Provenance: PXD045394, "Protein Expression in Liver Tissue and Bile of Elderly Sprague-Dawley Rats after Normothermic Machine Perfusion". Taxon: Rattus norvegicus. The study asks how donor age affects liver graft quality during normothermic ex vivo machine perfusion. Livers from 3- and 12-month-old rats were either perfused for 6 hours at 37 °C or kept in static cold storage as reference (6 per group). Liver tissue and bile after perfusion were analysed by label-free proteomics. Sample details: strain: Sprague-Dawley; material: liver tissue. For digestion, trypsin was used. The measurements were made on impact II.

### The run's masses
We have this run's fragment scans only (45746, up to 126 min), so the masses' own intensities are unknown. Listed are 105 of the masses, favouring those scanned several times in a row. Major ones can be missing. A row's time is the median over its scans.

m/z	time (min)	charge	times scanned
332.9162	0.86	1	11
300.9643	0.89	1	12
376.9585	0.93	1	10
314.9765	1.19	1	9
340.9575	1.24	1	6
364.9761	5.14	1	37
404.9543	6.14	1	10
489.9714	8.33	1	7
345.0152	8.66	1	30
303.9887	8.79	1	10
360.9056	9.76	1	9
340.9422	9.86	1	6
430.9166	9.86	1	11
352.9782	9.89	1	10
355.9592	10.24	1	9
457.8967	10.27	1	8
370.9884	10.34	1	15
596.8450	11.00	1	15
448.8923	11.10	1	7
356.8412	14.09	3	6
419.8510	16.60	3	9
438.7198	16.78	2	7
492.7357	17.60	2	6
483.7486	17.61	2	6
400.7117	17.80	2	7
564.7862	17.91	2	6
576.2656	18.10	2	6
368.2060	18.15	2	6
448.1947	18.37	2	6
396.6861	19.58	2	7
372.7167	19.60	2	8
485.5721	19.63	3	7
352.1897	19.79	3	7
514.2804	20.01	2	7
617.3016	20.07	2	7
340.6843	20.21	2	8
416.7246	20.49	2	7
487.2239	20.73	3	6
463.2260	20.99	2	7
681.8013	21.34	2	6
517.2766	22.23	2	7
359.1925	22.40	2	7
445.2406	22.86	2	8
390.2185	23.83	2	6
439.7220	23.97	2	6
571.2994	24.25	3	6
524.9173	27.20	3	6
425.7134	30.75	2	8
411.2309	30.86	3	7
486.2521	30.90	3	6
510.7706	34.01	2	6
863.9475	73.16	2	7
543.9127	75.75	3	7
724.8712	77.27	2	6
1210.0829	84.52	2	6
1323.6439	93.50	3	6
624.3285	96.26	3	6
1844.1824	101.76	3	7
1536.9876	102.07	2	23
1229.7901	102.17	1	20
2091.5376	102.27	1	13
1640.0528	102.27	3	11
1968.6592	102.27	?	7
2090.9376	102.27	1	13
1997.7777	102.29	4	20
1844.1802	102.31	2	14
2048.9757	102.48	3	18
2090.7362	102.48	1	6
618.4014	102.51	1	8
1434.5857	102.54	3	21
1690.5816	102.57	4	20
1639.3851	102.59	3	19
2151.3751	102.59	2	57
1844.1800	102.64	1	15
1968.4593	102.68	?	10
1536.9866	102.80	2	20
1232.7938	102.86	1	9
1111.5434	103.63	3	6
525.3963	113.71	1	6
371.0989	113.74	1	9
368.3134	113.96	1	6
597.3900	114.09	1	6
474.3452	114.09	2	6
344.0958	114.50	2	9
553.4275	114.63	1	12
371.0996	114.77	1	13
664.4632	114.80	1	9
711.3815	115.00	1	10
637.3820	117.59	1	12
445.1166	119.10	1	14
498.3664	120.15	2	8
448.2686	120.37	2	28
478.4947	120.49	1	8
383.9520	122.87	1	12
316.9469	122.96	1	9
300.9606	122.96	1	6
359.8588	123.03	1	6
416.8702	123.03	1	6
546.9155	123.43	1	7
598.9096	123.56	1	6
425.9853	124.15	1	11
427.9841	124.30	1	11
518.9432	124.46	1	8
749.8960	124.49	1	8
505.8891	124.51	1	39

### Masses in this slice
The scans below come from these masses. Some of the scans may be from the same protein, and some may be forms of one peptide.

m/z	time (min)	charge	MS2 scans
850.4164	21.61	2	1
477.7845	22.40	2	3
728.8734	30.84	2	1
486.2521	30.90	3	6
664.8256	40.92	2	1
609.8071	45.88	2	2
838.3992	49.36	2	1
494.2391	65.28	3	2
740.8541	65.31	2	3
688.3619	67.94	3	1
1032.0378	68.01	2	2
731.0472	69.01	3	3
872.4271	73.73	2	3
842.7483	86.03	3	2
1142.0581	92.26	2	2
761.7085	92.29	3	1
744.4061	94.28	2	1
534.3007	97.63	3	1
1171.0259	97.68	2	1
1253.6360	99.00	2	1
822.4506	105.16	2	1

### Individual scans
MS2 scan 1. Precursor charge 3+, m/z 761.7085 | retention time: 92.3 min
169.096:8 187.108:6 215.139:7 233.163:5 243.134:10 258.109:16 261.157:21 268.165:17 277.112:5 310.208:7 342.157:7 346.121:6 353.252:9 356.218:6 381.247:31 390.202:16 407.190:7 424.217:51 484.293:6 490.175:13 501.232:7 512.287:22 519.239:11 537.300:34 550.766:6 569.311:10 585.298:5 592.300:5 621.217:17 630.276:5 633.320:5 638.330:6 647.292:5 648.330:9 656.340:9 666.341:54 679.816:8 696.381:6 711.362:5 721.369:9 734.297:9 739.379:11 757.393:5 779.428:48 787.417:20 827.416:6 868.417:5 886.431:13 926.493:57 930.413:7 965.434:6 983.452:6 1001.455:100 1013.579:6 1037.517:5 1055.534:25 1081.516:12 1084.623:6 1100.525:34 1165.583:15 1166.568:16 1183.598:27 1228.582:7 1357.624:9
ID: APVIMGSTEDVQEFLEIYNK
Conf.: high
Source protein: Fructose-1,6-bisphosphatase 1 (Fbp1, P19112)
Annotation:
169.096 8 b2
187.108 6 ?
215.139 7 internal-LE-CO
233.163 5 ?
243.134 10 internal-LE
258.109 16 internal-QE
261.157 21 y2
268.165 17 b3
277.112 5 ?
310.208 7 ?
342.157 7 ?
346.121 6 internal-TED
353.252 9 a4
356.218 6 internal-LEI
381.247 31 b4
390.202 16 internal-EFL
407.190 7 y3-NH3
424.217 51 y3
484.293 6 a5
490.175 13 ?
501.232 7 ?
512.287 22 b5
519.239 11 internal-EFLE
537.300 34 y4
550.766 6 ?
569.311 10 b6
585.298 5 ?
592.300 5 y9++
621.217 17 ?
630.276 5 ?
633.320 5 y10-NH3++
638.330 6 b7-H2O
647.292 5 ?
648.330 9 y5-H2O
656.340 9 b7
666.341 54 y5
679.816 8 ?
696.381 6 ?
711.362 5 ?
721.369 9 ?
734.297 9 ?
739.379 11 b8-H2O
757.393 5 b8
779.428 48 y6
787.417 20 ?
827.416 6 ?
868.417 5 b9-H2O
886.431 13 b9
926.493 57 y7
930.413 7 ?
965.434 6 ?
983.452 6 b10-H2O
1001.455 100 b10
1013.579 6 ?
1037.517 5 y8-H2O
1055.534 25 y8
1081.516 12 ?
1084.623 6 ?
1100.525 34 b11
1165.583 15 y9-H2O
1166.568 16 y9-NH3
1183.598 27 y9
1228.582 7 b12
1357.624 9 b13

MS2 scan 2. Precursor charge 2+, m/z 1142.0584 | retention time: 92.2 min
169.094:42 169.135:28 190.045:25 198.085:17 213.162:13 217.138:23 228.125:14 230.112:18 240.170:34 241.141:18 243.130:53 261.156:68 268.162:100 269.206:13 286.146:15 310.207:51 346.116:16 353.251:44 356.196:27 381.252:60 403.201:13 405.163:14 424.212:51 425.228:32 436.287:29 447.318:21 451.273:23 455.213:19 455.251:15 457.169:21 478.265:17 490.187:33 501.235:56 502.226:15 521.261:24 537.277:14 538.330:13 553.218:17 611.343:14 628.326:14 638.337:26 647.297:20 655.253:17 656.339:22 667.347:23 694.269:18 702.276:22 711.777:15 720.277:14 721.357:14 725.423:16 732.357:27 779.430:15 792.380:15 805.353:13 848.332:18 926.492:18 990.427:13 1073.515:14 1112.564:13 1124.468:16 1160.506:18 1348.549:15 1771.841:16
The same neutral mass as scan 1, in a different charge state and at about the same time. Shared peaks include scan 1's b3, b4, b7, y2, y3, y6 and y7.
ID: APVIMGSTEDVQEFLEIYNK
Conf.: high
Source protein: Fructose-1,6-bisphosphatase 1 (Fbp1, P19112)
Annotation:
169.094 42 ?
169.135 28 ?
190.045 25 ?
198.085 17 ?
213.162 13 ?
217.138 23 ?
228.125 14 ?
230.112 18 ?
240.170 34 a3
241.141 18 ?
243.130 53 ?
261.156 68 y2
268.162 100 b3
269.206 13 ?
286.146 15 ?
310.207 51 ?
346.116 16 ?
353.251 44 a4
356.196 27 ?
381.252 60 b4
403.201 13 ?
405.163 14 ?
424.212 51 y3
425.228 32 ?
436.287 29 ?
447.318 21 ?
451.273 23 ?
455.213 19 ?
455.251 15 ?
457.169 21 ?
478.265 17 ?
490.187 33 ?
501.235 56 ?
502.226 15 ?
521.261 24 ?
537.277 14 ?
538.330 13 ?
553.218 17 ?
611.343 14 ?
628.326 14 ?
638.337 26 b7-H2O
647.297 20 ?
655.253 17 ?
656.339 22 b7
667.347 23 ?
694.269 18 ?
702.276 22 ?
711.777 15 ?
720.277 14 ?
721.357 14 ?
725.423 16 ?
732.357 27 ?
779.430 15 y6
792.380 15 ?
805.353 13 ?
848.332 18 ?
926.492 18 y7
990.427 13 ?
1073.515 14 ?
1112.564 13 ?
1124.468 16 ?
1160.506 18 ?
1348.549 15 ?
1771.841 16 y15

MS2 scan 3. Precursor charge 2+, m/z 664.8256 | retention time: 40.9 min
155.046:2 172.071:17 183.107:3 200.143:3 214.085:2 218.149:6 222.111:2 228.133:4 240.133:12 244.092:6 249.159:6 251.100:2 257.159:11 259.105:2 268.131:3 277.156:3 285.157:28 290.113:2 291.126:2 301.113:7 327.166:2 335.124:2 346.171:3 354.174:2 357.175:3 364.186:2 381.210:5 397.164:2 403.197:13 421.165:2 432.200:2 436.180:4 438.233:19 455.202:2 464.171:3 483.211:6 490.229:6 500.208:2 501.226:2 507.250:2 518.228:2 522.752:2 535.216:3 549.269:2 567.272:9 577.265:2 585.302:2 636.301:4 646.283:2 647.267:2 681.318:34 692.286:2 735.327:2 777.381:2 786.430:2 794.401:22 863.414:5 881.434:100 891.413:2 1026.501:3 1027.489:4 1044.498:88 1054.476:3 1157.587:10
ID: GNIYSINEGYAK
Conf.: very high
Source protein: Fructose-1,6-bisphosphatase 1 (Fbp1, P19112)
Annotation:
155.046 2 b2-NH3
172.071 17 b2
183.107 3 ?
200.143 3 ?
214.085 2 ?
218.149 6 y2
222.111 2 ?
228.133 4 internal-NI
240.133 12 ?
244.092 6 internal-NE
249.159 6 internal-IY-CO
251.100 2 internal-YS
257.159 11 a3
259.105 2 ?
268.131 3 b3-NH3
277.156 3 internal-IY
285.157 28 b3
290.113 2 ?
291.126 2 ?
301.113 7 internal-NEG
327.166 2 ?
335.124 2 ?
346.171 3 ?
354.174 2 ?
357.175 3 internal-INE
364.186 2 y3-NH3
381.210 5 y3
397.164 2 ?
403.197 13 ?
421.165 2 ?
432.200 2 ?
436.180 4 ?
438.233 19 y4
455.202 2 ?
464.171 3 ?
483.211 6 ?
490.229 6 ?
500.208 2 ?
501.226 2 ?
507.250 2 ?
518.228 2 b5-NH3
522.752 2 y9++
535.216 3 ?
549.269 2 y5-H2O
567.272 9 y5
577.265 2 ?
585.302 2 ?
636.301 4 ?
646.283 2 ?
647.267 2 ?
681.318 34 y6
692.286 2 ?
735.327 2 ?
777.381 2 y7-NH3
786.430 2 ?
794.401 22 y7
863.414 5 y8-H2O
881.434 100 y8
891.413 2 b8
1026.501 3 ?
1027.489 4 ?
1044.498 88 y9
1054.476 3 ?
1157.587 10 y10

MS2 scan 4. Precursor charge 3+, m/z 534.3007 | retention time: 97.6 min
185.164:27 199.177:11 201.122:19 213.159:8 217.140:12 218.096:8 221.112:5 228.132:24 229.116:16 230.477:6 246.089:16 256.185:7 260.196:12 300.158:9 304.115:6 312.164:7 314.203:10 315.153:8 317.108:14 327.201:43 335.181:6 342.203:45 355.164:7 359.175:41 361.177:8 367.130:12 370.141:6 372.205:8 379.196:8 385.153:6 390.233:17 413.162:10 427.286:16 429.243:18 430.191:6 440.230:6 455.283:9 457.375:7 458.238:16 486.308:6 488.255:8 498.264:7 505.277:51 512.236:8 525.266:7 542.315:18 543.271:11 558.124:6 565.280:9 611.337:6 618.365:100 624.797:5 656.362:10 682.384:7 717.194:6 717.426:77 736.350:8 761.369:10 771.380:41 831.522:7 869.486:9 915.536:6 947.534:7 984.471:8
ID: LDILSNDLVINMLK
Conf.: very high
Source protein: Fructose-1,6-bisphosphatase 1 (Fbp1, P19112)
Annotation:
185.164 27 internal-LV-CO
199.177 11 ?
201.122 19 a2
213.159 8 internal-LV
217.140 12 ?
218.096 8 internal-NM-CO
221.112 5 ?
228.132 24 internal-IN
229.116 16 b2
230.477 6 ?
246.089 16 internal-NM
256.185 7 ?
260.196 12 y2
300.158 9 ?
304.115 6 ?
312.164 7 ?
314.203 10 a3
315.153 8 ?
317.108 14 internal-SND
327.201 43 internal-VIN
335.181 6 ?
342.203 45 b3
355.164 7 ?
359.175 41 internal-INM
361.177 8 ?
367.130 12 ?
370.141 6 ?
372.205 8 ?
379.196 8 ?
385.153 6 ?
390.233 17 ?
413.162 10 ?
427.286 16 a4
429.243 18 ?
430.191 6 internal-LSND
440.230 6 ?
455.283 9 b4
457.375 7 ?
458.238 16 internal-VINM
486.308 6 ?
488.255 8 y4-NH3
498.264 7 ?
505.277 51 y4
512.236 8 ?
525.266 7 ?
542.315 18 b5
543.271 11 ?
558.124 6 ?
565.280 9 ?
611.337 6 ?
618.365 100 y5
624.797 5 ?
656.362 10 b6
682.384 7 ?
717.194 6 ?
717.426 77 y6
736.350 8 ?
761.369 10 ?
771.380 41 b7
831.522 7 ?
869.486 9 ?
915.536 6 ?
947.534 7 ?
984.471 8 ?

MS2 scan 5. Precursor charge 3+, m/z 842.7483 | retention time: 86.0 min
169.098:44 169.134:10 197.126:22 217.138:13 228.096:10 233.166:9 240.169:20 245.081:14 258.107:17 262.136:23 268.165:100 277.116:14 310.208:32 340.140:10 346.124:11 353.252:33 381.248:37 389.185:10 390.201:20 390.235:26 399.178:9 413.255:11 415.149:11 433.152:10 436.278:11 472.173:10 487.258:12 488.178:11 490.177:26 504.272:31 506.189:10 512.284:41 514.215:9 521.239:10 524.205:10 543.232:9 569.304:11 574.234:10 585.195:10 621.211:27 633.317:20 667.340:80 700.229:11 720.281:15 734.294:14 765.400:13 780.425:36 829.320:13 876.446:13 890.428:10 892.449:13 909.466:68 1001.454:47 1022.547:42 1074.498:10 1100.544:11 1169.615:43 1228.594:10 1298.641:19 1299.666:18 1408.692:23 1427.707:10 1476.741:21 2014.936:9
Against scan 1, the neutral mass is about 243.12 Da heavier. The peaks in common include that scan's b2, b3, b4, b5, b6, b10, b11 and b12. Shifted by that mass: that scan's y2 to 504.272 (y4 here), y3 to 667.340 (y5 here), y4 to 780.425 (y6 here), y5 to 909.466 (y7 here), y6 to 1022.547 (y8 here).
ID: APVIMGSTEDVQEFLEIYNKDK
Conf.: very high
Source protein: Fructose-1,6-bisphosphatase 1 (Fbp1, P19112)
Annotation:
169.098 44 b2
169.134 10 internal-PV-CO
197.126 22 internal-PV
217.138 13 ?
228.096 10 ?
233.166 9 ?
240.169 20 a3
245.081 14 ?
258.107 17 internal-QE
262.136 23 y2
268.165 100 b3
277.116 14 internal-EF
310.208 32 ?
340.140 10 ?
346.124 11 internal-TED
353.252 33 a4
381.248 37 b4
389.185 10 internal-IMGS
390.201 20 internal-EFL
390.235 26 y3
399.178 9 ?
413.255 11 ?
415.149 11 ?
433.152 10 internal-STED
436.278 11 ?
472.173 10 ?
487.258 12 y4-NH3
488.178 11 ?
490.177 26 ?
504.272 31 y4
506.189 10 ?
512.284 41 b5
514.215 9 ?
521.239 10 ?
524.205 10 ?
543.232 9 ?
569.304 11 b6
574.234 10 ?
585.195 10 ?
621.211 27 ?
633.317 20 ?
667.340 80 y5
700.229 11 ?
720.281 15 ?
734.294 14 ?
765.400 13 ?
780.425 36 y6
829.320 13 ?
876.446 13 ?
890.428 10 ?
892.449 13 y7-NH3
909.466 68 y7
1001.454 47 b10
1022.547 42 y8
1074.498 10 ?
1100.544 11 b11
1169.615 43 y9
1228.594 10 b12
1298.641 19 y10
1299.666 18 ?
1408.692 23 y11-H2O
1427.707 10 ?
1476.741 21 ?
2014.936 9 y17

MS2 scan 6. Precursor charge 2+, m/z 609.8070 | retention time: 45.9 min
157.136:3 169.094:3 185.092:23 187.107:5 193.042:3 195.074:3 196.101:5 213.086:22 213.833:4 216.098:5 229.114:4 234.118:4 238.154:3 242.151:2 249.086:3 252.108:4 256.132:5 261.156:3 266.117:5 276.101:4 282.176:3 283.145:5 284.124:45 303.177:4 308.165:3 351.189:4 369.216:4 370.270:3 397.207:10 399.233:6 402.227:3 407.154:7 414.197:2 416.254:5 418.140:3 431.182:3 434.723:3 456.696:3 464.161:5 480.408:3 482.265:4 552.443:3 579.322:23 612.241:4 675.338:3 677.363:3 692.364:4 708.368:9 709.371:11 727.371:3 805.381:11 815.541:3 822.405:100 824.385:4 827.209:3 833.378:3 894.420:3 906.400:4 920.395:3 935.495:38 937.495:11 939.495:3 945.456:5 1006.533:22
ID: DPAINEYIQR
Conf.: very high
Source protein: Fructose-1,6-bisphosphatase 1 (Fbp1, P19112)
Annotation:
157.136 3 ?
169.094 3 ?
185.092 23 a2
187.107 5 ?
193.042 3 ?
195.074 3 b2-H2O
196.101 5 ?
213.086 22 b2
213.833 4 ?
216.098 5 ?
229.114 4 ?
234.118 4 ?
238.154 3 ?
242.151 2 internal-IQ
249.086 3 ?
252.108 4 ?
256.132 5 a3
261.156 3 ?
266.117 5 b3-H2O
276.101 4 ?
282.176 3 ?
283.145 5 ?
284.124 45 b3
303.177 4 y2
308.165 3 ?
351.189 4 ?
369.216 4 ?
370.270 3 ?
397.207 10 b4
399.233 6 y3-NH3
402.227 3 ?
407.154 7 internal-NEY
414.197 2 ?
416.254 5 y3
418.140 3 ?
431.182 3 ?
434.723 3 ?
456.696 3 ?
464.161 5 ?
480.408 3 ?
482.265 4 ?
552.443 3 ?
579.322 23 y4
612.241 4 ?
675.338 3 ?
677.363 3 ?
692.364 4 ?
708.368 9 y5
709.371 11 ?
727.371 3 ?
805.381 11 y6-NH3
815.541 3 ?
822.405 100 y6
824.385 4 ?
827.209 3 ?
833.378 3 ?
894.420 3 ?
906.400 4 ?
920.395 3 ?
935.495 38 y7
937.495 11 ?
939.495 3 ?
945.456 5 ?
1006.533 22 y8

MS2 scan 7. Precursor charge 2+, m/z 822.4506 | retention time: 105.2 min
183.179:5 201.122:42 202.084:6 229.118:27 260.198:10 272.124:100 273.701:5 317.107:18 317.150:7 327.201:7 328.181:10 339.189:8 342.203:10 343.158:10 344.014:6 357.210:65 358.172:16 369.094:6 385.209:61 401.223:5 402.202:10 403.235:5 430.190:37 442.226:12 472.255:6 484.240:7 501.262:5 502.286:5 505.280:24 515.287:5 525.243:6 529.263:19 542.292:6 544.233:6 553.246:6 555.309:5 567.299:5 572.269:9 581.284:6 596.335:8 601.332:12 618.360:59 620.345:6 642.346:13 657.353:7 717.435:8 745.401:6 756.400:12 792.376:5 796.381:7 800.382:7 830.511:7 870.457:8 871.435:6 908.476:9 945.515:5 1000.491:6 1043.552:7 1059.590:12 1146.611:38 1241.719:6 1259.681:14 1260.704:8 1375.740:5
Compared with scan 4, the neutral mass is about 43.01 Da heavier. Recurring here: scan 4's y2, y4, y5 and y6. Moved by the same mass: that scan's b2 to 272.124, b3 to 385.209.
ID: [Carbamyl]-LDILSNDLVINMLK
Conf.: high
Source protein: Fructose-1,6-bisphosphatase 1 (Fbp1, P19112)
Annotation:
183.179 5 ?
201.122 42 internal-LS
202.084 6 internal-SN
229.118 27 internal-DI
260.198 10 y2
272.124 100 b2
273.701 5 ?
317.107 18 internal-SND
317.150 7 ?
327.201 7 internal-VIN
328.181 10 ?
339.189 8 ?
342.203 10 internal-DIL
343.158 10 internal-NDL
344.014 6 ?
357.210 65 a3
358.172 16 ?
369.094 6 ?
385.209 61 b3
401.223 5 ?
402.202 10 ?
403.235 5 ?
430.190 37 internal-LSND
442.226 12 internal-NDLV
472.255 6 internal-INML
484.240 7 ?
501.262 5 ?
502.286 5 ?
505.280 24 y4
515.287 5 ?
525.243 6 ?
529.263 19 ?
542.292 6 ?
544.233 6 ?
553.246 6 ?
555.309 5 ?
567.299 5 ?
572.269 9 ?
581.284 6 ?
596.335 8 ?
601.332 12 y5-NH3
618.360 59 y5
620.345 6 ?
642.346 13 ?
657.353 7 ?
717.435 8 y6
745.401 6 ?
756.400 12 ?
792.376 5 ?
796.381 7 b7-H2O
800.382 7 ?
830.511 7 y7
870.457 8 ?
871.435 6 ?
908.476 9 ?
945.515 5 ?
1000.491 6 ?
1043.552 7 ?
1059.590 12 y9
1146.611 38 y10
1241.719 6 ?
1259.681 14 y11
1260.704 8 ?
1375.740 5 ?

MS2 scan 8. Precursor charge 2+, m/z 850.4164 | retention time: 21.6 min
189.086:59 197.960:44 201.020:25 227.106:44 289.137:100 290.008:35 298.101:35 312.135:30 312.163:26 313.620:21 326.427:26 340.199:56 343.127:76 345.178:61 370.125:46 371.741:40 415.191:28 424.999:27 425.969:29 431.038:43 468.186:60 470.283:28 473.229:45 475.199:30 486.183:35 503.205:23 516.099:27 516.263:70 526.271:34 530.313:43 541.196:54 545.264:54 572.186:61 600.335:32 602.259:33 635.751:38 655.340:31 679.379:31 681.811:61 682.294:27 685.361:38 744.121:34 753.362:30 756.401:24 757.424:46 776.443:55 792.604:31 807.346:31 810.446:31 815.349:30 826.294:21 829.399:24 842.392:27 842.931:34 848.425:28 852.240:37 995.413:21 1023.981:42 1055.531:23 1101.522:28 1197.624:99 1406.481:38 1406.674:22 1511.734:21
ID: TSANEPSEKDALQPGR
Conf.: low
Source protein: Fructose-1,6-bisphosphatase 1 (Fbp1, P19112), if the peptide is right
Annotation:
189.086 59 b2
197.960 44 ?
201.020 25 ?
227.106 44 ?
289.137 100 ?
290.008 35 ?
298.101 35 ?
312.135 30 ?
312.163 26 y3-NH3
313.620 21 ?
326.427 26 ?
340.199 56 ?
343.127 76 ?
345.178 61 ?
370.125 46 ?
371.741 40 ?
415.191 28 ?
424.999 27 ?
425.969 29 ?
431.038 43 ?
468.186 60 ?
470.283 28 ?
473.229 45 ?
475.199 30 ?
486.183 35 b5-NH3
503.205 23 b5
516.099 27 ?
516.263 70 ?
526.271 34 ?
530.313 43 ?
541.196 54 ?
545.264 54 ?
572.186 61 ?
600.335 32 ?
602.259 33 ?
635.751 38 ?
655.340 31 ?
679.379 31 ?
681.811 61 ?
682.294 27 ?
685.361 38 ?
744.121 34 ?
753.362 30 ?
756.401 24 y7
757.424 46 ?
776.443 55 ?
792.604 31 ?
807.346 31 ?
810.446 31 ?
815.349 30 ?
826.294 21 ?
829.399 24 ?
842.392 27 ?
842.931 34 ?
848.425 28 ?
852.240 37 ?
995.413 21 ?
1023.981 42 ?
1055.531 23 ?
1101.522 28 ?
1197.624 99 y11
1406.481 38 ?
1406.674 22 ?
1511.734 21 y14

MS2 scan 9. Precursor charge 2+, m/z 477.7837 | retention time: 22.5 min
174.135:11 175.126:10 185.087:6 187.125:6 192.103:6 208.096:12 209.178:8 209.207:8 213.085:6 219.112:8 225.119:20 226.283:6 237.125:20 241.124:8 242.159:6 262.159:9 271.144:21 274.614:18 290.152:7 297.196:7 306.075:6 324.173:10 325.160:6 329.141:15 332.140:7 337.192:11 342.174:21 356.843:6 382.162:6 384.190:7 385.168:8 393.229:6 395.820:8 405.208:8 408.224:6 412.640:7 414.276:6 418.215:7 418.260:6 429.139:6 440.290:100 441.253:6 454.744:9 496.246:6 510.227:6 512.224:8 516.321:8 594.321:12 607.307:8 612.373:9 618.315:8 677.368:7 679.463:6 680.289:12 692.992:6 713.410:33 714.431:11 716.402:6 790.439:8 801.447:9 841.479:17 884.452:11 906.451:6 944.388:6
ID: IQTTAPPVK
Conf.: very high
Source protein: NADPH--cytochrome P450 reductase (Por, P00388)
Annotation:
174.135 11 ?
175.126 10 ?
185.087 6 ?
187.125 6 ?
192.103 6 ?
208.096 12 ?
209.178 8 ?
209.207 8 ?
213.085 6 ?
219.112 8 ?
225.119 20 ?
226.283 6 ?
237.125 20 ?
241.124 8 ?
242.159 6 ?
262.159 9 ?
271.144 21 ?
274.614 18 ?
290.152 7 ?
297.196 7 ?
306.075 6 ?
324.173 10 ?
325.160 6 ?
329.141 15 ?
332.140 7 ?
337.192 11 ?
342.174 21 ?
356.843 6 ?
382.162 6 ?
384.190 7 ?
385.168 8 ?
393.229 6 ?
395.820 8 ?
405.208 8 ?
408.224 6 ?
412.640 7 ?
414.276 6 ?
418.215 7 ?
418.260 6 ?
429.139 6 ?
440.290 100 y4
441.253 6 ?
454.744 9 ?
496.246 6 ?
510.227 6 ?
512.224 8 ?
516.321 8 ?
594.321 12 b6-H2O
607.307 8 ?
612.373 9 y6
618.315 8 ?
677.368 7 ?
679.463 6 ?
680.289 12 ?
692.992 6 ?
713.410 33 y7
714.431 11 ?
716.402 6 ?
790.439 8 b8-H2O
801.447 9 ?
841.479 17 y8
884.452 11 ?
906.451 6 ?
944.388 6 ?

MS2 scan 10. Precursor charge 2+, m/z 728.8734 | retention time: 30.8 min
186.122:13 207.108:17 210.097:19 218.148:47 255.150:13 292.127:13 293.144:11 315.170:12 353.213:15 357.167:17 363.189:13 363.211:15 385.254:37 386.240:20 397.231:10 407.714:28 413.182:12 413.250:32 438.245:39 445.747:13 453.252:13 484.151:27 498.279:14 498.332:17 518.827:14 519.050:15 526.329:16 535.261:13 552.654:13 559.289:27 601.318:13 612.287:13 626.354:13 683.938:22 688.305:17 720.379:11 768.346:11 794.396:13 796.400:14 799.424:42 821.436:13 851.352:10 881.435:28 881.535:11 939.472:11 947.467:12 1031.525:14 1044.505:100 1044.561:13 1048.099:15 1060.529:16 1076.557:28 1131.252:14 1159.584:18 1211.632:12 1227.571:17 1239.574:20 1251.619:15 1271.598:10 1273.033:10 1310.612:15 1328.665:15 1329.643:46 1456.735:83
Against scan 3, this peptide measures about 128.10 Da heavier. The peaks in common include that scan's y2, y7, y8 and y9. Moved by the same mass: that scan's b3 to 413.250 (b4 here).
ID: KGNIYSINEGYAK
Conf.: very high
Source protein: Fructose-1,6-bisphosphatase 1 (Fbp1, P19112)
Annotation:
186.122 13 b2
207.108 17 ?
210.097 19 ?
218.148 47 y2
255.150 13 ?
292.127 13 internal-GYA
293.144 11 ?
315.170 12 ?
353.213 15 ?
357.167 17 ?
363.189 13 ?
363.211 15 ?
385.254 37 a4
386.240 20 ?
397.231 10 ?
407.714 28 ?
413.182 12 ?
413.250 32 b4
438.245 39 ?
445.747 13 b8++
453.252 13 ?
484.151 27 ?
498.279 14 ?
498.332 17 ?
518.827 14 ?
519.050 15 ?
526.329 16 ?
535.261 13 ?
552.654 13 ?
559.289 27 b5-NH3
601.318 13 ?
612.287 13 ?
626.354 13 ?
683.938 22 ?
688.305 17 ?
720.379 11 ?
768.346 11 ?
794.396 13 y7
796.400 14 ?
799.424 42 ?
821.436 13 ?
851.352 10 ?
881.435 28 y8
881.535 11 ?
939.472 11 ?
947.467 12 ?
1031.525 14 ?
1044.505 100 y9
1044.561 13 ?
1048.099 15 ?
1060.529 16 ?
1076.557 28 b10
1131.252 14 ?
1159.584 18 ?
1211.632 12 ?
1227.571 17 ?
1239.574 20 ?
1251.619 15 ?
1271.598 10 ?
1273.033 10 ?
1310.612 15 b12
1328.665 15 y12
1329.643 46 ?
1456.735 83 parent

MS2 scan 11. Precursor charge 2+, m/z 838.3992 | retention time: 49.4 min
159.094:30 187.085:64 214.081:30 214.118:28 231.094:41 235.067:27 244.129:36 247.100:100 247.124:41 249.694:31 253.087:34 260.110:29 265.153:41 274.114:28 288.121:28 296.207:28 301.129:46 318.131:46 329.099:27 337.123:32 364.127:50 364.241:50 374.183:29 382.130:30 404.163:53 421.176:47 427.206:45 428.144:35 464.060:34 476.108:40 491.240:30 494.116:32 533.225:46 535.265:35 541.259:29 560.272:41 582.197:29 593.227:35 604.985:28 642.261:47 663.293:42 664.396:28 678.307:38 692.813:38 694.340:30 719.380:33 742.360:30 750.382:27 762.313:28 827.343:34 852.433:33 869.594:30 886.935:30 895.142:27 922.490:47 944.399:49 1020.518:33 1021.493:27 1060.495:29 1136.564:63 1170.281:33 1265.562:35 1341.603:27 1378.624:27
ID: QYELVVHEDMDVAK
Conf.: low
Source protein: NADPH--cytochrome P450 reductase (Por, P00388), if the peptide is right
Annotation:
159.094 30 ?
187.085 64 ?
214.081 30 ?
214.118 28 ?
231.094 41 ?
235.067 27 ?
244.129 36 ?
247.100 100 ?
247.124 41 ?
249.694 31 ?
253.087 34 ?
260.110 29 ?
265.153 41 ?
274.114 28 b2-H2O
288.121 28 ?
296.207 28 ?
301.129 46 ?
318.131 46 ?
329.099 27 ?
337.123 32 ?
364.127 50 ?
364.241 50 ?
374.183 29 ?
382.130 30 ?
404.163 53 ?
421.176 47 b3
427.206 45 ?
428.144 35 ?
464.060 34 ?
476.108 40 ?
491.240 30 b8-NH3++
494.116 32 ?
533.225 46 ?
535.265 35 ?
541.259 29 ?
560.272 41 ?
582.197 29 ?
593.227 35 ?
604.985 28 ?
642.261 47 ?
663.293 42 ?
664.396 28 ?
678.307 38 y6
692.813 38 ?
694.340 30 ?
719.380 33 ?
742.360 30 ?
750.382 27 ?
762.313 28 ?
827.343 34 ?
852.433 33 b7-NH3
869.594 30 ?
886.935 30 ?
895.142 27 ?
922.490 47 ?
944.399 49 y8
1020.518 33 ?
1021.493 27 ?
1060.495 29 ?
1136.564 63 ?
1170.281 33 ?
1265.562 35 ?
1341.603 27 b11-H2O
1378.624 27 ?

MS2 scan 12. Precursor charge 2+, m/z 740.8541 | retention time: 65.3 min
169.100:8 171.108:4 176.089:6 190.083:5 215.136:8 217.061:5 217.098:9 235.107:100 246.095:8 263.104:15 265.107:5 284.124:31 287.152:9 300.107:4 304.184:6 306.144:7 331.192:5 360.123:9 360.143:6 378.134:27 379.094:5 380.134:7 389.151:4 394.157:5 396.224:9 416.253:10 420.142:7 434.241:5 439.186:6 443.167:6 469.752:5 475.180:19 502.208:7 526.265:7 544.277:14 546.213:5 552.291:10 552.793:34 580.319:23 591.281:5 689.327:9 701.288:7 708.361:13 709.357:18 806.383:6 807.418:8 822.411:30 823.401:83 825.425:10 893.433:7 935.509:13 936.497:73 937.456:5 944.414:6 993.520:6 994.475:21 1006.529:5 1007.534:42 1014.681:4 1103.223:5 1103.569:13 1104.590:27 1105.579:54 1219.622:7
Against scan 6, this peptide measures about 262.09 Da heavier. Shared peaks include that scan's y3, y5, y6, y7 and y8. Moved by the same mass: that scan's b2 to 475.180 (b4 here), b3 to 546.213 (b5 here).
ID: DFDPAINEYIQR
Conf.: very high
Source protein: Fructose-1,6-bisphosphatase 1 (Fbp1, P19112)
Annotation:
169.100 8 ?
171.108 4 ?
176.089 6 ?
190.083 5 ?
215.136 8 ?
217.061 5 ?
217.098 9 ?
235.107 100 a2
246.095 8 ?
263.104 15 b2
265.107 5 ?
284.124 31 internal-DPA
287.152 9 ?
300.107 4 ?
304.184 6 ?
306.144 7 ?
331.192 5 ?
360.123 9 b3-H2O
360.143 6 ?
378.134 27 b3
379.094 5 ?
380.134 7 ?
389.151 4 ?
394.157 5 ?
396.224 9 internal-PAIN
416.253 10 y3
420.142 7 ?
434.241 5 ?
439.186 6 ?
443.167 6 ?
469.752 5 ?
475.180 19 b4
502.208 7 ?
526.265 7 ?
544.277 14 ?
546.213 5 b5
552.291 10 y9++
552.793 34 ?
580.319 23 ?
591.281 5 ?
689.327 9 ?
701.288 7 ?
708.361 13 y5
709.357 18 ?
806.383 6 ?
807.418 8 ?
822.411 30 y6
823.401 83 ?
825.425 10 ?
893.433 7 ?
935.509 13 y7
936.497 73 ?
937.456 5 ?
944.414 6 ?
993.520 6 ?
994.475 21 ?
1006.529 5 y8
1007.534 42 ?
1014.681 4 ?
1103.223 5 ?
1103.569 13 y9
1104.590 27 ?
1105.579 54 ?
1219.622 7 ?

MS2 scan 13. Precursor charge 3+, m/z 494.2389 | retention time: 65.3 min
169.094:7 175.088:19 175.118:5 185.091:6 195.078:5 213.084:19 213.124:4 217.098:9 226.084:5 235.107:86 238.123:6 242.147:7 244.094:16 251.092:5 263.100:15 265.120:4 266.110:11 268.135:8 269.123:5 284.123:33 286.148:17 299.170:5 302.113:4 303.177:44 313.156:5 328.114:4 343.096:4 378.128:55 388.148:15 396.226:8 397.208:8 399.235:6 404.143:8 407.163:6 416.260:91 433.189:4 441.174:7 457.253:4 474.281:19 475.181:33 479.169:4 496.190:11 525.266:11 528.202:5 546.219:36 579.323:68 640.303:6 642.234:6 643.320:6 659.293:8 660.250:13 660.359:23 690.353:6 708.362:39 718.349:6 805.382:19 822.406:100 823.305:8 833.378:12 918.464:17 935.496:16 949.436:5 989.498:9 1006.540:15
Same neutral mass as scan 12, in a different charge state and at about the same time. Recurring here: that scan's b2, b3, b4, b5, y3, y5, y6 and y7.
ID: DFDPAINEYIQR
Conf.: very high
Source protein: Fructose-1,6-bisphosphatase 1 (Fbp1, P19112)
Annotation:
169.094 7 ?
175.088 19 ?
175.118 5 y1
185.091 6 internal-DP-CO
195.078 5 ?
213.084 19 internal-DP
213.124 4 ?
217.098 9 ?
226.084 5 ?
235.107 86 a2
238.123 6 ?
242.147 7 internal-IQ
244.094 16 internal-NE
251.092 5 ?
263.100 15 b2
265.120 4 ?
266.110 11 ?
268.135 8 ?
269.123 5 ?
284.123 33 internal-DPA
286.148 17 y2-NH3
299.170 5 internal-AIN
302.113 4 ?
303.177 44 y2
313.156 5 ?
328.114 4 ?
343.096 4 ?
378.128 55 b3
388.148 15 ?
396.226 8 internal-PAIN
397.208 8 internal-DPAI
399.235 6 y3-NH3
404.143 8 ?
407.163 6 ?
416.260 91 y3
433.189 4 ?
441.174 7 ?
457.253 4 ?
474.281 19 ?
475.181 33 b4
479.169 4 ?
496.190 11 ?
525.266 11 internal-PAINE
528.202 5 b5-H2O
546.219 36 b5
579.323 68 y4
640.303 6 ?
642.234 6 ?
643.320 6 ?
659.293 8 b6
660.250 13 ?
660.359 23 ?
690.353 6 y5-H2O
708.362 39 y5
718.349 6 ?
805.382 19 y6-NH3
822.406 100 y6
823.305 8 ?
833.378 12 ?
918.464 17 y7-NH3
935.496 16 y7
949.436 5 ?
989.498 9 y8-NH3
1006.540 15 ?

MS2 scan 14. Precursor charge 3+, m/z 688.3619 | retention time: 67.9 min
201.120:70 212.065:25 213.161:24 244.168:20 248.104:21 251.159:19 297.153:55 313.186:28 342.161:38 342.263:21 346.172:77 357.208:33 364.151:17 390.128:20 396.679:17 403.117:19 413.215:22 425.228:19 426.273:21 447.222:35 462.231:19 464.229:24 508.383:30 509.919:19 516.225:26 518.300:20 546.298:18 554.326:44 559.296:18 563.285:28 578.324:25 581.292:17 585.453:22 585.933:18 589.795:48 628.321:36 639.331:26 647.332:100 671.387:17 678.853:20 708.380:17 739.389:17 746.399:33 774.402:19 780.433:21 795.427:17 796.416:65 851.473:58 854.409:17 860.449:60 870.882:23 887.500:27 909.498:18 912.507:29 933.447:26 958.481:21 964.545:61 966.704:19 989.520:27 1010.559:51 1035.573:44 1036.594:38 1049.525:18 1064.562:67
ID: AGIAQLYGIAGSTNVTGDQVK
Conf.: high
Source protein: Fructose-1,6-bisphosphatase 1 (Fbp1, P19112)
Annotation:
201.120 70 ?
212.065 25 ?
213.161 24 ?
244.168 20 ?
248.104 21 ?
251.159 19 ?
297.153 55 ?
313.186 28 b4
342.161 38 ?
342.263 21 ?
346.172 77 ?
357.208 33 y3-NH3
364.151 17 ?
390.128 20 ?
396.679 17 ?
403.117 19 ?
413.215 22 ?
425.228 19 ?
426.273 21 ?
447.222 35 ?
462.231 19 ?
464.229 24 ?
508.383 30 ?
509.919 19 ?
516.225 26 ?
518.300 20 ?
546.298 18 y5
554.326 44 b6
559.296 18 ?
563.285 28 ?
578.324 25 ?
581.292 17 ?
585.453 22 ?
585.933 18 ?
589.795 48 ?
628.321 36 ?
639.331 26 ?
647.332 100 y6
671.387 17 ?
678.853 20 ?
708.380 17 ?
739.389 17 ?
746.399 33 y7
774.402 19 b8
780.433 21 ?
795.427 17 ?
796.416 65 ?
851.473 58 ?
854.409 17 ?
860.449 60 y8
870.882 23 ?
887.500 27 b9
909.498 18 ?
912.507 29 ?
933.447 26 ?
958.481 21 ?
964.545 61 ?
966.704 19 ?
989.520 27 ?
1010.559 51 ?
1035.573 44 ?
1036.594 38 ?
1049.525 18 ?
1064.562 67 ?

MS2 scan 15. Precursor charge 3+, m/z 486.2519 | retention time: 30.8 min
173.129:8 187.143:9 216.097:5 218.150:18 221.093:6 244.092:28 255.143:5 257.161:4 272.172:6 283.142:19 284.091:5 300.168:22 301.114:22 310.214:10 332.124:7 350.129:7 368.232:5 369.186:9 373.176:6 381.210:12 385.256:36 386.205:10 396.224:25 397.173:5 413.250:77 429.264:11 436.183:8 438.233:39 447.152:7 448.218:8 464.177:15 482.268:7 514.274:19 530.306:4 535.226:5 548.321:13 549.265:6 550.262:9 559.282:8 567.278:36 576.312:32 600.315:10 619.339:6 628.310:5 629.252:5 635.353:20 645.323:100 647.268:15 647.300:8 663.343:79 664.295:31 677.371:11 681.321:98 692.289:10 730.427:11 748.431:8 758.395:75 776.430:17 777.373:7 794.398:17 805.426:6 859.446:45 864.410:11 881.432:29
Same neutral mass as scan 10, in a different charge state and at about the same time. Shared peaks include scan 10's b4, y2, y7 and y8.
ID: KGNIYSINEGYAK
Conf.: very high
Source protein: Fructose-1,6-bisphosphatase 1 (Fbp1, P19112)
Annotation:
173.129 8 ?
187.143 9 ?
216.097 5 internal-NE-CO
218.150 18 y2
221.093 6 internal-GY
244.092 28 internal-NE
255.143 5 ?
257.161 4 ?
272.172 6 a3
283.142 19 b3-NH3
284.091 5 ?
300.168 22 b3
301.114 22 internal-NEG
310.214 10 ?
332.124 7 ?
350.129 7 ?
368.232 5 ?
369.186 9 ?
373.176 6 ?
381.210 12 y3
385.256 36 a4
386.205 10 ?
396.224 25 b4-NH3
397.173 5 ?
413.250 77 b4
429.264 11 ?
436.183 8 ?
438.233 39 y4
447.152 7 ?
448.218 8 internal-GNIY
464.177 15 internal-NEGY
482.268 7 ?
514.274 19 ?
530.306 4 ?
535.226 5 ?
548.321 13 a5
549.265 6 y5-H2O
550.262 9 ?
559.282 8 b5-NH3
567.278 36 y5
576.312 32 b5
600.315 10 ?
619.339 6 ?
628.310 5 ?
629.252 5 ?
635.353 20 a6
645.323 100 ?
647.268 15 ?
647.300 8 b12-NH3++
663.343 79 b6
664.295 31 y6-NH3
677.371 11 ?
681.321 98 y6
692.289 10 ?
730.427 11 ?
748.431 8 a7
758.395 75 ?
776.430 17 b7
777.373 7 y7-NH3
794.398 17 y7
805.426 6 ?
859.446 45 ?
864.410 11 y8-NH3
881.432 29 y8

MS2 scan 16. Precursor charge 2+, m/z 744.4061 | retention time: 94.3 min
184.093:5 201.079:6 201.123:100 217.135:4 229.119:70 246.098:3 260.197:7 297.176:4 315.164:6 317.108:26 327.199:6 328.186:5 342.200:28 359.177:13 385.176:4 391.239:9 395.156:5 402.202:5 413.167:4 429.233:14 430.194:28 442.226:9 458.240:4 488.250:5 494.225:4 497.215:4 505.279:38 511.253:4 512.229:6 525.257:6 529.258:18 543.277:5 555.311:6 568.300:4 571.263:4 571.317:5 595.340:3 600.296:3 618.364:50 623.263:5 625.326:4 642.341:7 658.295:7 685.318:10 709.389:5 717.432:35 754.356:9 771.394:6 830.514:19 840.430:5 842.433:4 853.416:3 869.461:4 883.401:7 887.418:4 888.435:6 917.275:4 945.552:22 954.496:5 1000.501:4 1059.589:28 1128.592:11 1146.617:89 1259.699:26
Against scan 4, the neutral mass is about 113.08 Da lighter. Recurring here: scan 4's y2, y4, y5 and y6. Moved by the same mass: that scan's b3 to 229.119 (b2 here), b4 to 342.200 (b3 here), b5 to 429.233 (b4 here), b6 to 543.277 (b5 here), b7 to 658.295 (b6 here).
ID: DILSNDLVINMLK
Conf.: very high
Source protein: Fructose-1,6-bisphosphatase 1 (Fbp1, P19112)
Annotation:
184.093 5 ?
201.079 6 ?
201.123 100 a2
217.135 4 ?
229.119 70 b2
246.098 3 ?
260.197 7 y2
297.176 4 ?
315.164 6 internal-LSN
317.108 26 internal-SND
327.199 6 internal-VIN
328.186 5 internal-DLV
342.200 28 b3
359.177 13 internal-INM
385.176 4 ?
391.239 9 y3
395.156 5 ?
402.202 5 ?
413.167 4 ?
429.233 14 b4
430.194 28 internal-LSND
442.226 9 internal-NDLV
458.240 4 internal-VINM
488.250 5 y4-NH3
494.225 4 ?
497.215 4 ?
505.279 38 y4
511.253 4 ?
512.229 6 ?
525.257 6 b5-H2O
529.258 18 ?
543.277 5 b5
555.311 6 ?
568.300 4 ?
571.263 4 ?
571.317 5 ?
595.340 3 ?
600.296 3 ?
618.364 50 y5
623.263 5 ?
625.326 4 ?
642.341 7 ?
658.295 7 b6
685.318 10 ?
709.389 5 ?
717.432 35 y6
754.356 9 b7-NH3
771.394 6 b7
830.514 19 y7
840.430 5 ?
842.433 4 ?
853.416 3 b8-NH3
869.461 4 ?
883.401 7 ?
887.418 4 ?
888.435 6 ?
917.275 4 ?
945.552 22 y8
954.496 5 ?
1000.501 4 ?
1059.589 28 y9
1128.592 11 y10-H2O
1146.617 89 y10
1259.699 26 y11

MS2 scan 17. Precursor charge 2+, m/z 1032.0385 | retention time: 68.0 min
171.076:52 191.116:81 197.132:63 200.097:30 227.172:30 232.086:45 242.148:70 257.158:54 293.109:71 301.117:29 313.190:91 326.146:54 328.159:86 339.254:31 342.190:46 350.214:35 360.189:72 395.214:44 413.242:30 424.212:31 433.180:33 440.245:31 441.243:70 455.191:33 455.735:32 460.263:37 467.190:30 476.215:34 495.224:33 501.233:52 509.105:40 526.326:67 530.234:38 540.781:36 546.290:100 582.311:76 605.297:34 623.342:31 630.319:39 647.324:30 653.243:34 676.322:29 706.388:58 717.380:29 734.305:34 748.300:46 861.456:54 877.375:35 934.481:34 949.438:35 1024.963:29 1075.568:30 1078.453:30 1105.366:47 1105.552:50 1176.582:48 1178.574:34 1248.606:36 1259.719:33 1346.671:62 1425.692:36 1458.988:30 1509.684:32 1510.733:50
Same neutral mass as scan 14, at another charge and at about the same time. The peaks in common include that scan's b4, y5 and y6.
ID: AGIAQLYGIAGSTNVTGDQVK
Conf.: high
Source protein: Fructose-1,6-bisphosphatase 1 (Fbp1, P19112)
Annotation:
171.076 52 ?
191.116 81 ?
197.132 63 ?
200.097 30 ?
227.172 30 ?
232.086 45 ?
242.148 70 b3
257.158 54 ?
293.109 71 ?
301.117 29 ?
313.190 91 b4
326.146 54 ?
328.159 86 ?
339.254 31 ?
342.190 46 ?
350.214 35 ?
360.189 72 ?
395.214 44 ?
413.242 30 ?
424.212 31 b5-NH3
433.180 33 ?
440.245 31 ?
441.243 70 b5
455.191 33 ?
455.735 32 ?
460.263 37 ?
467.190 30 ?
476.215 34 ?
495.224 33 ?
501.233 52 ?
509.105 40 ?
526.326 67 ?
530.234 38 ?
540.781 36 ?
546.290 100 y5
582.311 76 ?
605.297 34 ?
623.342 31 ?
630.319 39 y6-NH3
647.324 30 y6
653.243 34 ?
676.322 29 ?
706.388 58 ?
717.380 29 b7
734.305 34 ?
748.300 46 ?
861.456 54 ?
877.375 35 ?
934.481 34 ?
949.438 35 ?
1024.963 29 ?
1075.568 30 ?
1078.453 30 ?
1105.366 47 ?
1105.552 50 y11
1176.582 48 y12
1178.574 34 ?
1248.606 36 ?
1259.719 33 ?
1346.671 62 y14
1425.692 36 ?
1458.988 30 ?
1509.684 32 ?
1510.733 50 ?

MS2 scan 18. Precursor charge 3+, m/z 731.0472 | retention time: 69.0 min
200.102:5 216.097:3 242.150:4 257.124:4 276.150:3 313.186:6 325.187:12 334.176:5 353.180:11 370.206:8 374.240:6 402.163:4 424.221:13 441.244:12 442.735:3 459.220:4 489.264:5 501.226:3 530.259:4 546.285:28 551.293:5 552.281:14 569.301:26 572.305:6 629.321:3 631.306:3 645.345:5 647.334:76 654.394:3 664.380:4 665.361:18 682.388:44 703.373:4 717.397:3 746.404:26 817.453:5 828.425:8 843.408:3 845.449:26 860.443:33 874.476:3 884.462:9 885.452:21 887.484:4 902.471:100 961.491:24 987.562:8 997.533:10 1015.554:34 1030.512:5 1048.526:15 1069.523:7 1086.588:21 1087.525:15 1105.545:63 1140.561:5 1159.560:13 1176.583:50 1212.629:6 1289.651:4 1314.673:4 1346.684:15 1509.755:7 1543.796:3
Relative to scan 14, the neutral mass is about 128.06 Da heavier. Shared peaks include scan 14's y5, y6, y7 and y8. Shifted by that mass: scan 14's b4 to 441.244 (b5 here), b6 to 682.388 (b7 here), b8 to 902.471 (b9 here), b9 to 1015.554 (b10 here).
ID: QAGIAQLYGIAGSTNVTGDQVK
Conf.: very high
Source protein: Fructose-1,6-bisphosphatase 1 (Fbp1, P19112)
Annotation:
200.102 5 b2
216.097 3 internal-TN
242.150 4 internal-QL
257.124 4 b3
276.150 3 ?
313.186 6 internal-IAQ
325.187 12 ?
334.176 5 internal-LYG
353.180 11 b4-NH3
370.206 8 b4
374.240 6 y3
402.163 4 internal-TGDQ
424.221 13 b5-NH3
441.244 12 b5
442.735 3 ?
459.220 4 ?
489.264 5 y4
501.226 3 ?
530.259 4 ?
546.285 28 y5
551.293 5 b6-H2O
552.281 14 b6-NH3
569.301 26 b6
572.305 6 ?
629.321 3 y6-H2O
631.306 3 ?
645.345 5 ?
647.334 76 y6
654.394 3 a7
664.380 4 b7-H2O
665.361 18 b7-NH3
682.388 44 b7
703.373 4 ?
717.397 3 ?
746.404 26 y7
817.453 5 a8
828.425 8 b8-NH3
843.408 3 ?
845.449 26 b8
860.443 33 y8
874.476 3 a9
884.462 9 b9-H2O
885.452 21 b9-NH3
887.484 4 ?
902.471 100 b9
961.491 24 y9
987.562 8 a10
997.533 10 b10-H2O
1015.554 34 b10
1030.512 5 y10-H2O
1048.526 15 y10
1069.523 7 ?
1086.588 21 b11
1087.525 15 y11-H2O
1105.545 63 y11
1140.561 5 ?
1159.560 13 y12-NH3
1176.583 50 y12
1212.629 6 b13-H2O
1289.651 4 y13
1314.673 4 b14-NH3
1346.684 15 y14
1509.755 7 y15
1543.796 3 ?

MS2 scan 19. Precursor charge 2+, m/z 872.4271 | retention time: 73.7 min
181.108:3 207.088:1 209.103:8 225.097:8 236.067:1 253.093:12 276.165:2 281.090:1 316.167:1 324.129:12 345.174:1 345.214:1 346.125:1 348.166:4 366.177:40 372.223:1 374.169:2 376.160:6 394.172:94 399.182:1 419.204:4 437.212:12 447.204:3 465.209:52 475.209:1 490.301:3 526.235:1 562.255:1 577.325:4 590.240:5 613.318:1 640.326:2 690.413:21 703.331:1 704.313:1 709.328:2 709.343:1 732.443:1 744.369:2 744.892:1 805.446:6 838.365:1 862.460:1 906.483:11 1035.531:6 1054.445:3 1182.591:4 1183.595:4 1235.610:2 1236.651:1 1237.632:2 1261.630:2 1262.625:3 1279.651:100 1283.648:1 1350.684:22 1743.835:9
ID: [Acetyl]-VDHAPFETDISTLTR
Conf.: very high
Source protein: Fructose-1,6-bisphosphatase 1 (Fbp1, P19112)
Annotation:
181.108 3 internal-HA-CO
207.088 1 ?
209.103 8 internal-HA
225.097 8 internal-DH-CO
236.067 1 ?
253.093 12 internal-DH
276.165 2 y2
281.090 1 ?
316.167 1 internal-APF
324.129 12 internal-DHA
345.174 1 ?
345.214 1 ?
346.125 1 internal-ETD
348.166 4 ?
366.177 40 a3
372.223 1 y3-NH3
374.169 2 internal-PFE
376.160 6 b3-H2O
394.172 94 b3
399.182 1 ?
419.204 4 ?
437.212 12 a4
447.204 3 b4-H2O
465.209 52 b4
475.209 1 ?
490.301 3 y4
526.235 1 ?
562.255 1 b5
577.325 4 y5
590.240 5 internal-PFETD
613.318 1 ?
640.326 2 y11++
690.413 21 y6
703.331 1 internal-PFETDI
704.313 1 ?
709.328 2 b6
709.343 1 ?
732.443 1 ?
744.369 2 y13++
744.892 1 ?
805.446 6 y7
838.365 1 b7
862.460 1 ?
906.483 11 y8
1035.531 6 y9
1054.445 3 b9
1182.591 4 y10
1183.595 4 y10 13C
1235.610 2 ?
1236.651 1 ?
1237.632 2 ?
1261.630 2 y11-H2O
1262.625 3 y11-NH3
1279.651 100 y11
1283.648 1 ?
1350.684 22 y12
1743.835 9 ?

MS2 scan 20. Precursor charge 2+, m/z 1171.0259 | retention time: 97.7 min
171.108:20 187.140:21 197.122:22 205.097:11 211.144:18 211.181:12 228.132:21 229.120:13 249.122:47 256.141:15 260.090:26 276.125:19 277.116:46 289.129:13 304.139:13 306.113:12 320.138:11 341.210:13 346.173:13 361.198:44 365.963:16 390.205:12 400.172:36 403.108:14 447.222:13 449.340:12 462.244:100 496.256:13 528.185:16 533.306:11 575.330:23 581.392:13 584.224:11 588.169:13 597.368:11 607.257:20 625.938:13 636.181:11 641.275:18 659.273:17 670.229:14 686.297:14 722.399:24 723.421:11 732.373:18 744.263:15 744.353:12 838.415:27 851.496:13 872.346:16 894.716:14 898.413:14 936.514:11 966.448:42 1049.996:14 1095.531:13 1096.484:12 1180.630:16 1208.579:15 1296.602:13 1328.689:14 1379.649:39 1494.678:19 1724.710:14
ID: FELGLGDDDGNLEEDFITWR
Conf.: very high
Source protein: NADPH--cytochrome P450 reductase (Por, P00388)
Annotation:
171.108 20 ?
187.140 21 ?
197.122 22 ?
205.097 11 ?
211.144 18 ?
211.181 12 ?
228.132 21 internal-GLG
229.120 13 ?
249.122 47 a2
256.141 15 ?
260.090 26 ?
276.125 19 ?
277.116 46 b2
289.129 13 ?
304.139 13 ?
306.113 12 ?
320.138 11 ?
341.210 13 ?
346.173 13 ?
361.198 44 y2
365.963 16 ?
390.205 12 b3
400.172 36 ?
403.108 14 internal-GDDD
447.222 13 b4
449.340 12 ?
462.244 100 y3
496.256 13 ?
528.185 16 ?
533.306 11 ?
575.330 23 y4
581.392 13 ?
584.224 11 ?
588.169 13 ?
597.368 11 ?
607.257 20 ?
625.938 13 ?
636.181 11 ?
641.275 18 ?
659.273 17 ?
670.229 14 ?
686.297 14 ?
722.399 24 y5
723.421 11 ?
732.373 18 ?
744.263 15 ?
744.353 12 ?
838.415 27 ?
851.496 13 ?
872.346 16 ?
894.716 14 ?
898.413 14 ?
936.514 11 ?
966.448 42 ?
1049.996 14 ?
1095.531 13 y8
1096.484 12 ?
1180.630 16 ?
1208.579 15 y9
1296.602 13 ?
1328.689 14 ?
1379.649 39 y11
1494.678 19 y12
1724.710 14 y14

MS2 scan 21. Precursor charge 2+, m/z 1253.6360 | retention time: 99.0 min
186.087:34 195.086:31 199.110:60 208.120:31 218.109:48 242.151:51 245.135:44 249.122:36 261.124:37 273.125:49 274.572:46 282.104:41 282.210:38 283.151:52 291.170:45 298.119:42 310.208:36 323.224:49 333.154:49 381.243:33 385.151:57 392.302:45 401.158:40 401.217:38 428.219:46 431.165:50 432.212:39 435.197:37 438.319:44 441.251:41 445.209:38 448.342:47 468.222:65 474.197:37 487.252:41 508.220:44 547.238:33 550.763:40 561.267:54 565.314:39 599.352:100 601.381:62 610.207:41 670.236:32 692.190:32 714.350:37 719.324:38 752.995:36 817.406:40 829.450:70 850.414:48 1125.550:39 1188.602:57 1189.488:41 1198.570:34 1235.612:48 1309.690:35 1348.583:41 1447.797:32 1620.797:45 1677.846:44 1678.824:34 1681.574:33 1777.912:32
ID: STTPVIMVGPGTGIAPFMGFIQER
Conf.: low
Source protein: NADPH--cytochrome P450 reductase (Por, P00388), if the peptide is right
Annotation:
186.087 34 ?
195.086 31 ?
199.110 60 ?
208.120 31 ?
218.109 48 ?
242.151 51 ?
245.135 44 ?
249.122 36 ?
261.124 37 ?
273.125 49 ?
274.572 46 ?
282.104 41 ?
282.210 38 ?
283.151 52 ?
291.170 45 ?
298.119 42 ?
310.208 36 ?
323.224 49 ?
333.154 49 ?
381.243 33 ?
385.151 57 ?
392.302 45 ?
401.158 40 ?
401.217 38 ?
428.219 46 ?
431.165 50 ?
432.212 39 y3
435.197 37 ?
438.319 44 ?
441.251 41 ?
445.209 38 ?
448.342 47 ?
468.222 65 ?
474.197 37 ?
487.252 41 ?
508.220 44 ?
547.238 33 ?
550.763 40 ?
561.267 54 ?
565.314 39 ?
599.352 100 b6
601.381 62 ?
610.207 41 ?
670.236 32 ?
692.190 32 ?
714.350 37 ?
719.324 38 ?
752.995 36 ?
817.406 40 ?
829.450 70 b8
850.414 48 ?
1125.550 39 ?
1188.602 57 ?
1189.488 41 ?
1198.570 34 ?
1235.612 48 ?
1309.690 35 ?
1348.583 41 ?
1447.797 32 ?
1620.797 45 y15
1677.846 44 y16
1678.824 34 ?
1681.574 33 ?
1777.912 32 ?

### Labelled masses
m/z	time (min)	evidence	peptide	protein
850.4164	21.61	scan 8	TSANEPSEKDALQPGR (uncertain)	Fbp1, if the peptide is right
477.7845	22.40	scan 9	IQTTAPPVK	Por
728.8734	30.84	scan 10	KGNIYSINEGYAK	Fbp1
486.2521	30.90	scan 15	KGNIYSINEGYAK	Fbp1
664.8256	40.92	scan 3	GNIYSINEGYAK	Fbp1
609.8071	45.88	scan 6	DPAINEYIQR	Fbp1
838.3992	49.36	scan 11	QYELVVHEDMDVAK (uncertain)	Por, if the peptide is right
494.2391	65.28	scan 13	DFDPAINEYIQR	Fbp1
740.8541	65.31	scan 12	DFDPAINEYIQR	Fbp1
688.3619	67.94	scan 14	AGIAQLYGIAGSTNVTGDQVK	Fbp1
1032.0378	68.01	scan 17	AGIAQLYGIAGSTNVTGDQVK	Fbp1
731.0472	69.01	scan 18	QAGIAQLYGIAGSTNVTGDQVK	Fbp1
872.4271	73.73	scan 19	[Acetyl]-VDHAPFETDISTLTR	Fbp1
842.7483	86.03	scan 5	APVIMGSTEDVQEFLEIYNKDK	Fbp1
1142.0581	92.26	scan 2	APVIMGSTEDVQEFLEIYNK	Fbp1
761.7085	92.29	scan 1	APVIMGSTEDVQEFLEIYNK	Fbp1
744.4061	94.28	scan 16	DILSNDLVINMLK	Fbp1
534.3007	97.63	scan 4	LDILSNDLVINMLK	Fbp1
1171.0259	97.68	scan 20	FELGLGDDDGNLEEDFITWR	Por
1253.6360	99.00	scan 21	STTPVIMVGPGTGIAPFMGFIQER (uncertain)	Por, if the peptide is right
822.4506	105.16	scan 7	[Carbamyl]-LDILSNDLVINMLK	Fbp1

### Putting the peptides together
- Scans 1, 2, 3, 4, 5, 6, 7, 10, 12, 13, 14, 15, 16, 17, 18 and 19: 11 peptides of Fructose-1,6-bisphosphatase 1 (Fbp1, P19112). These scans cover residues 2-16, 51-72, 74-87, 206-230 and 315-336 of its 363 residues. Scan 8 may belong here too.
- Scans 9 and 20: 2 peptides of NADPH--cytochrome P450 reductase (Por, P00388). These scans cover residues 57-65 and 201-220 of its 678 residues. Scans 11 and 21 may belong here too.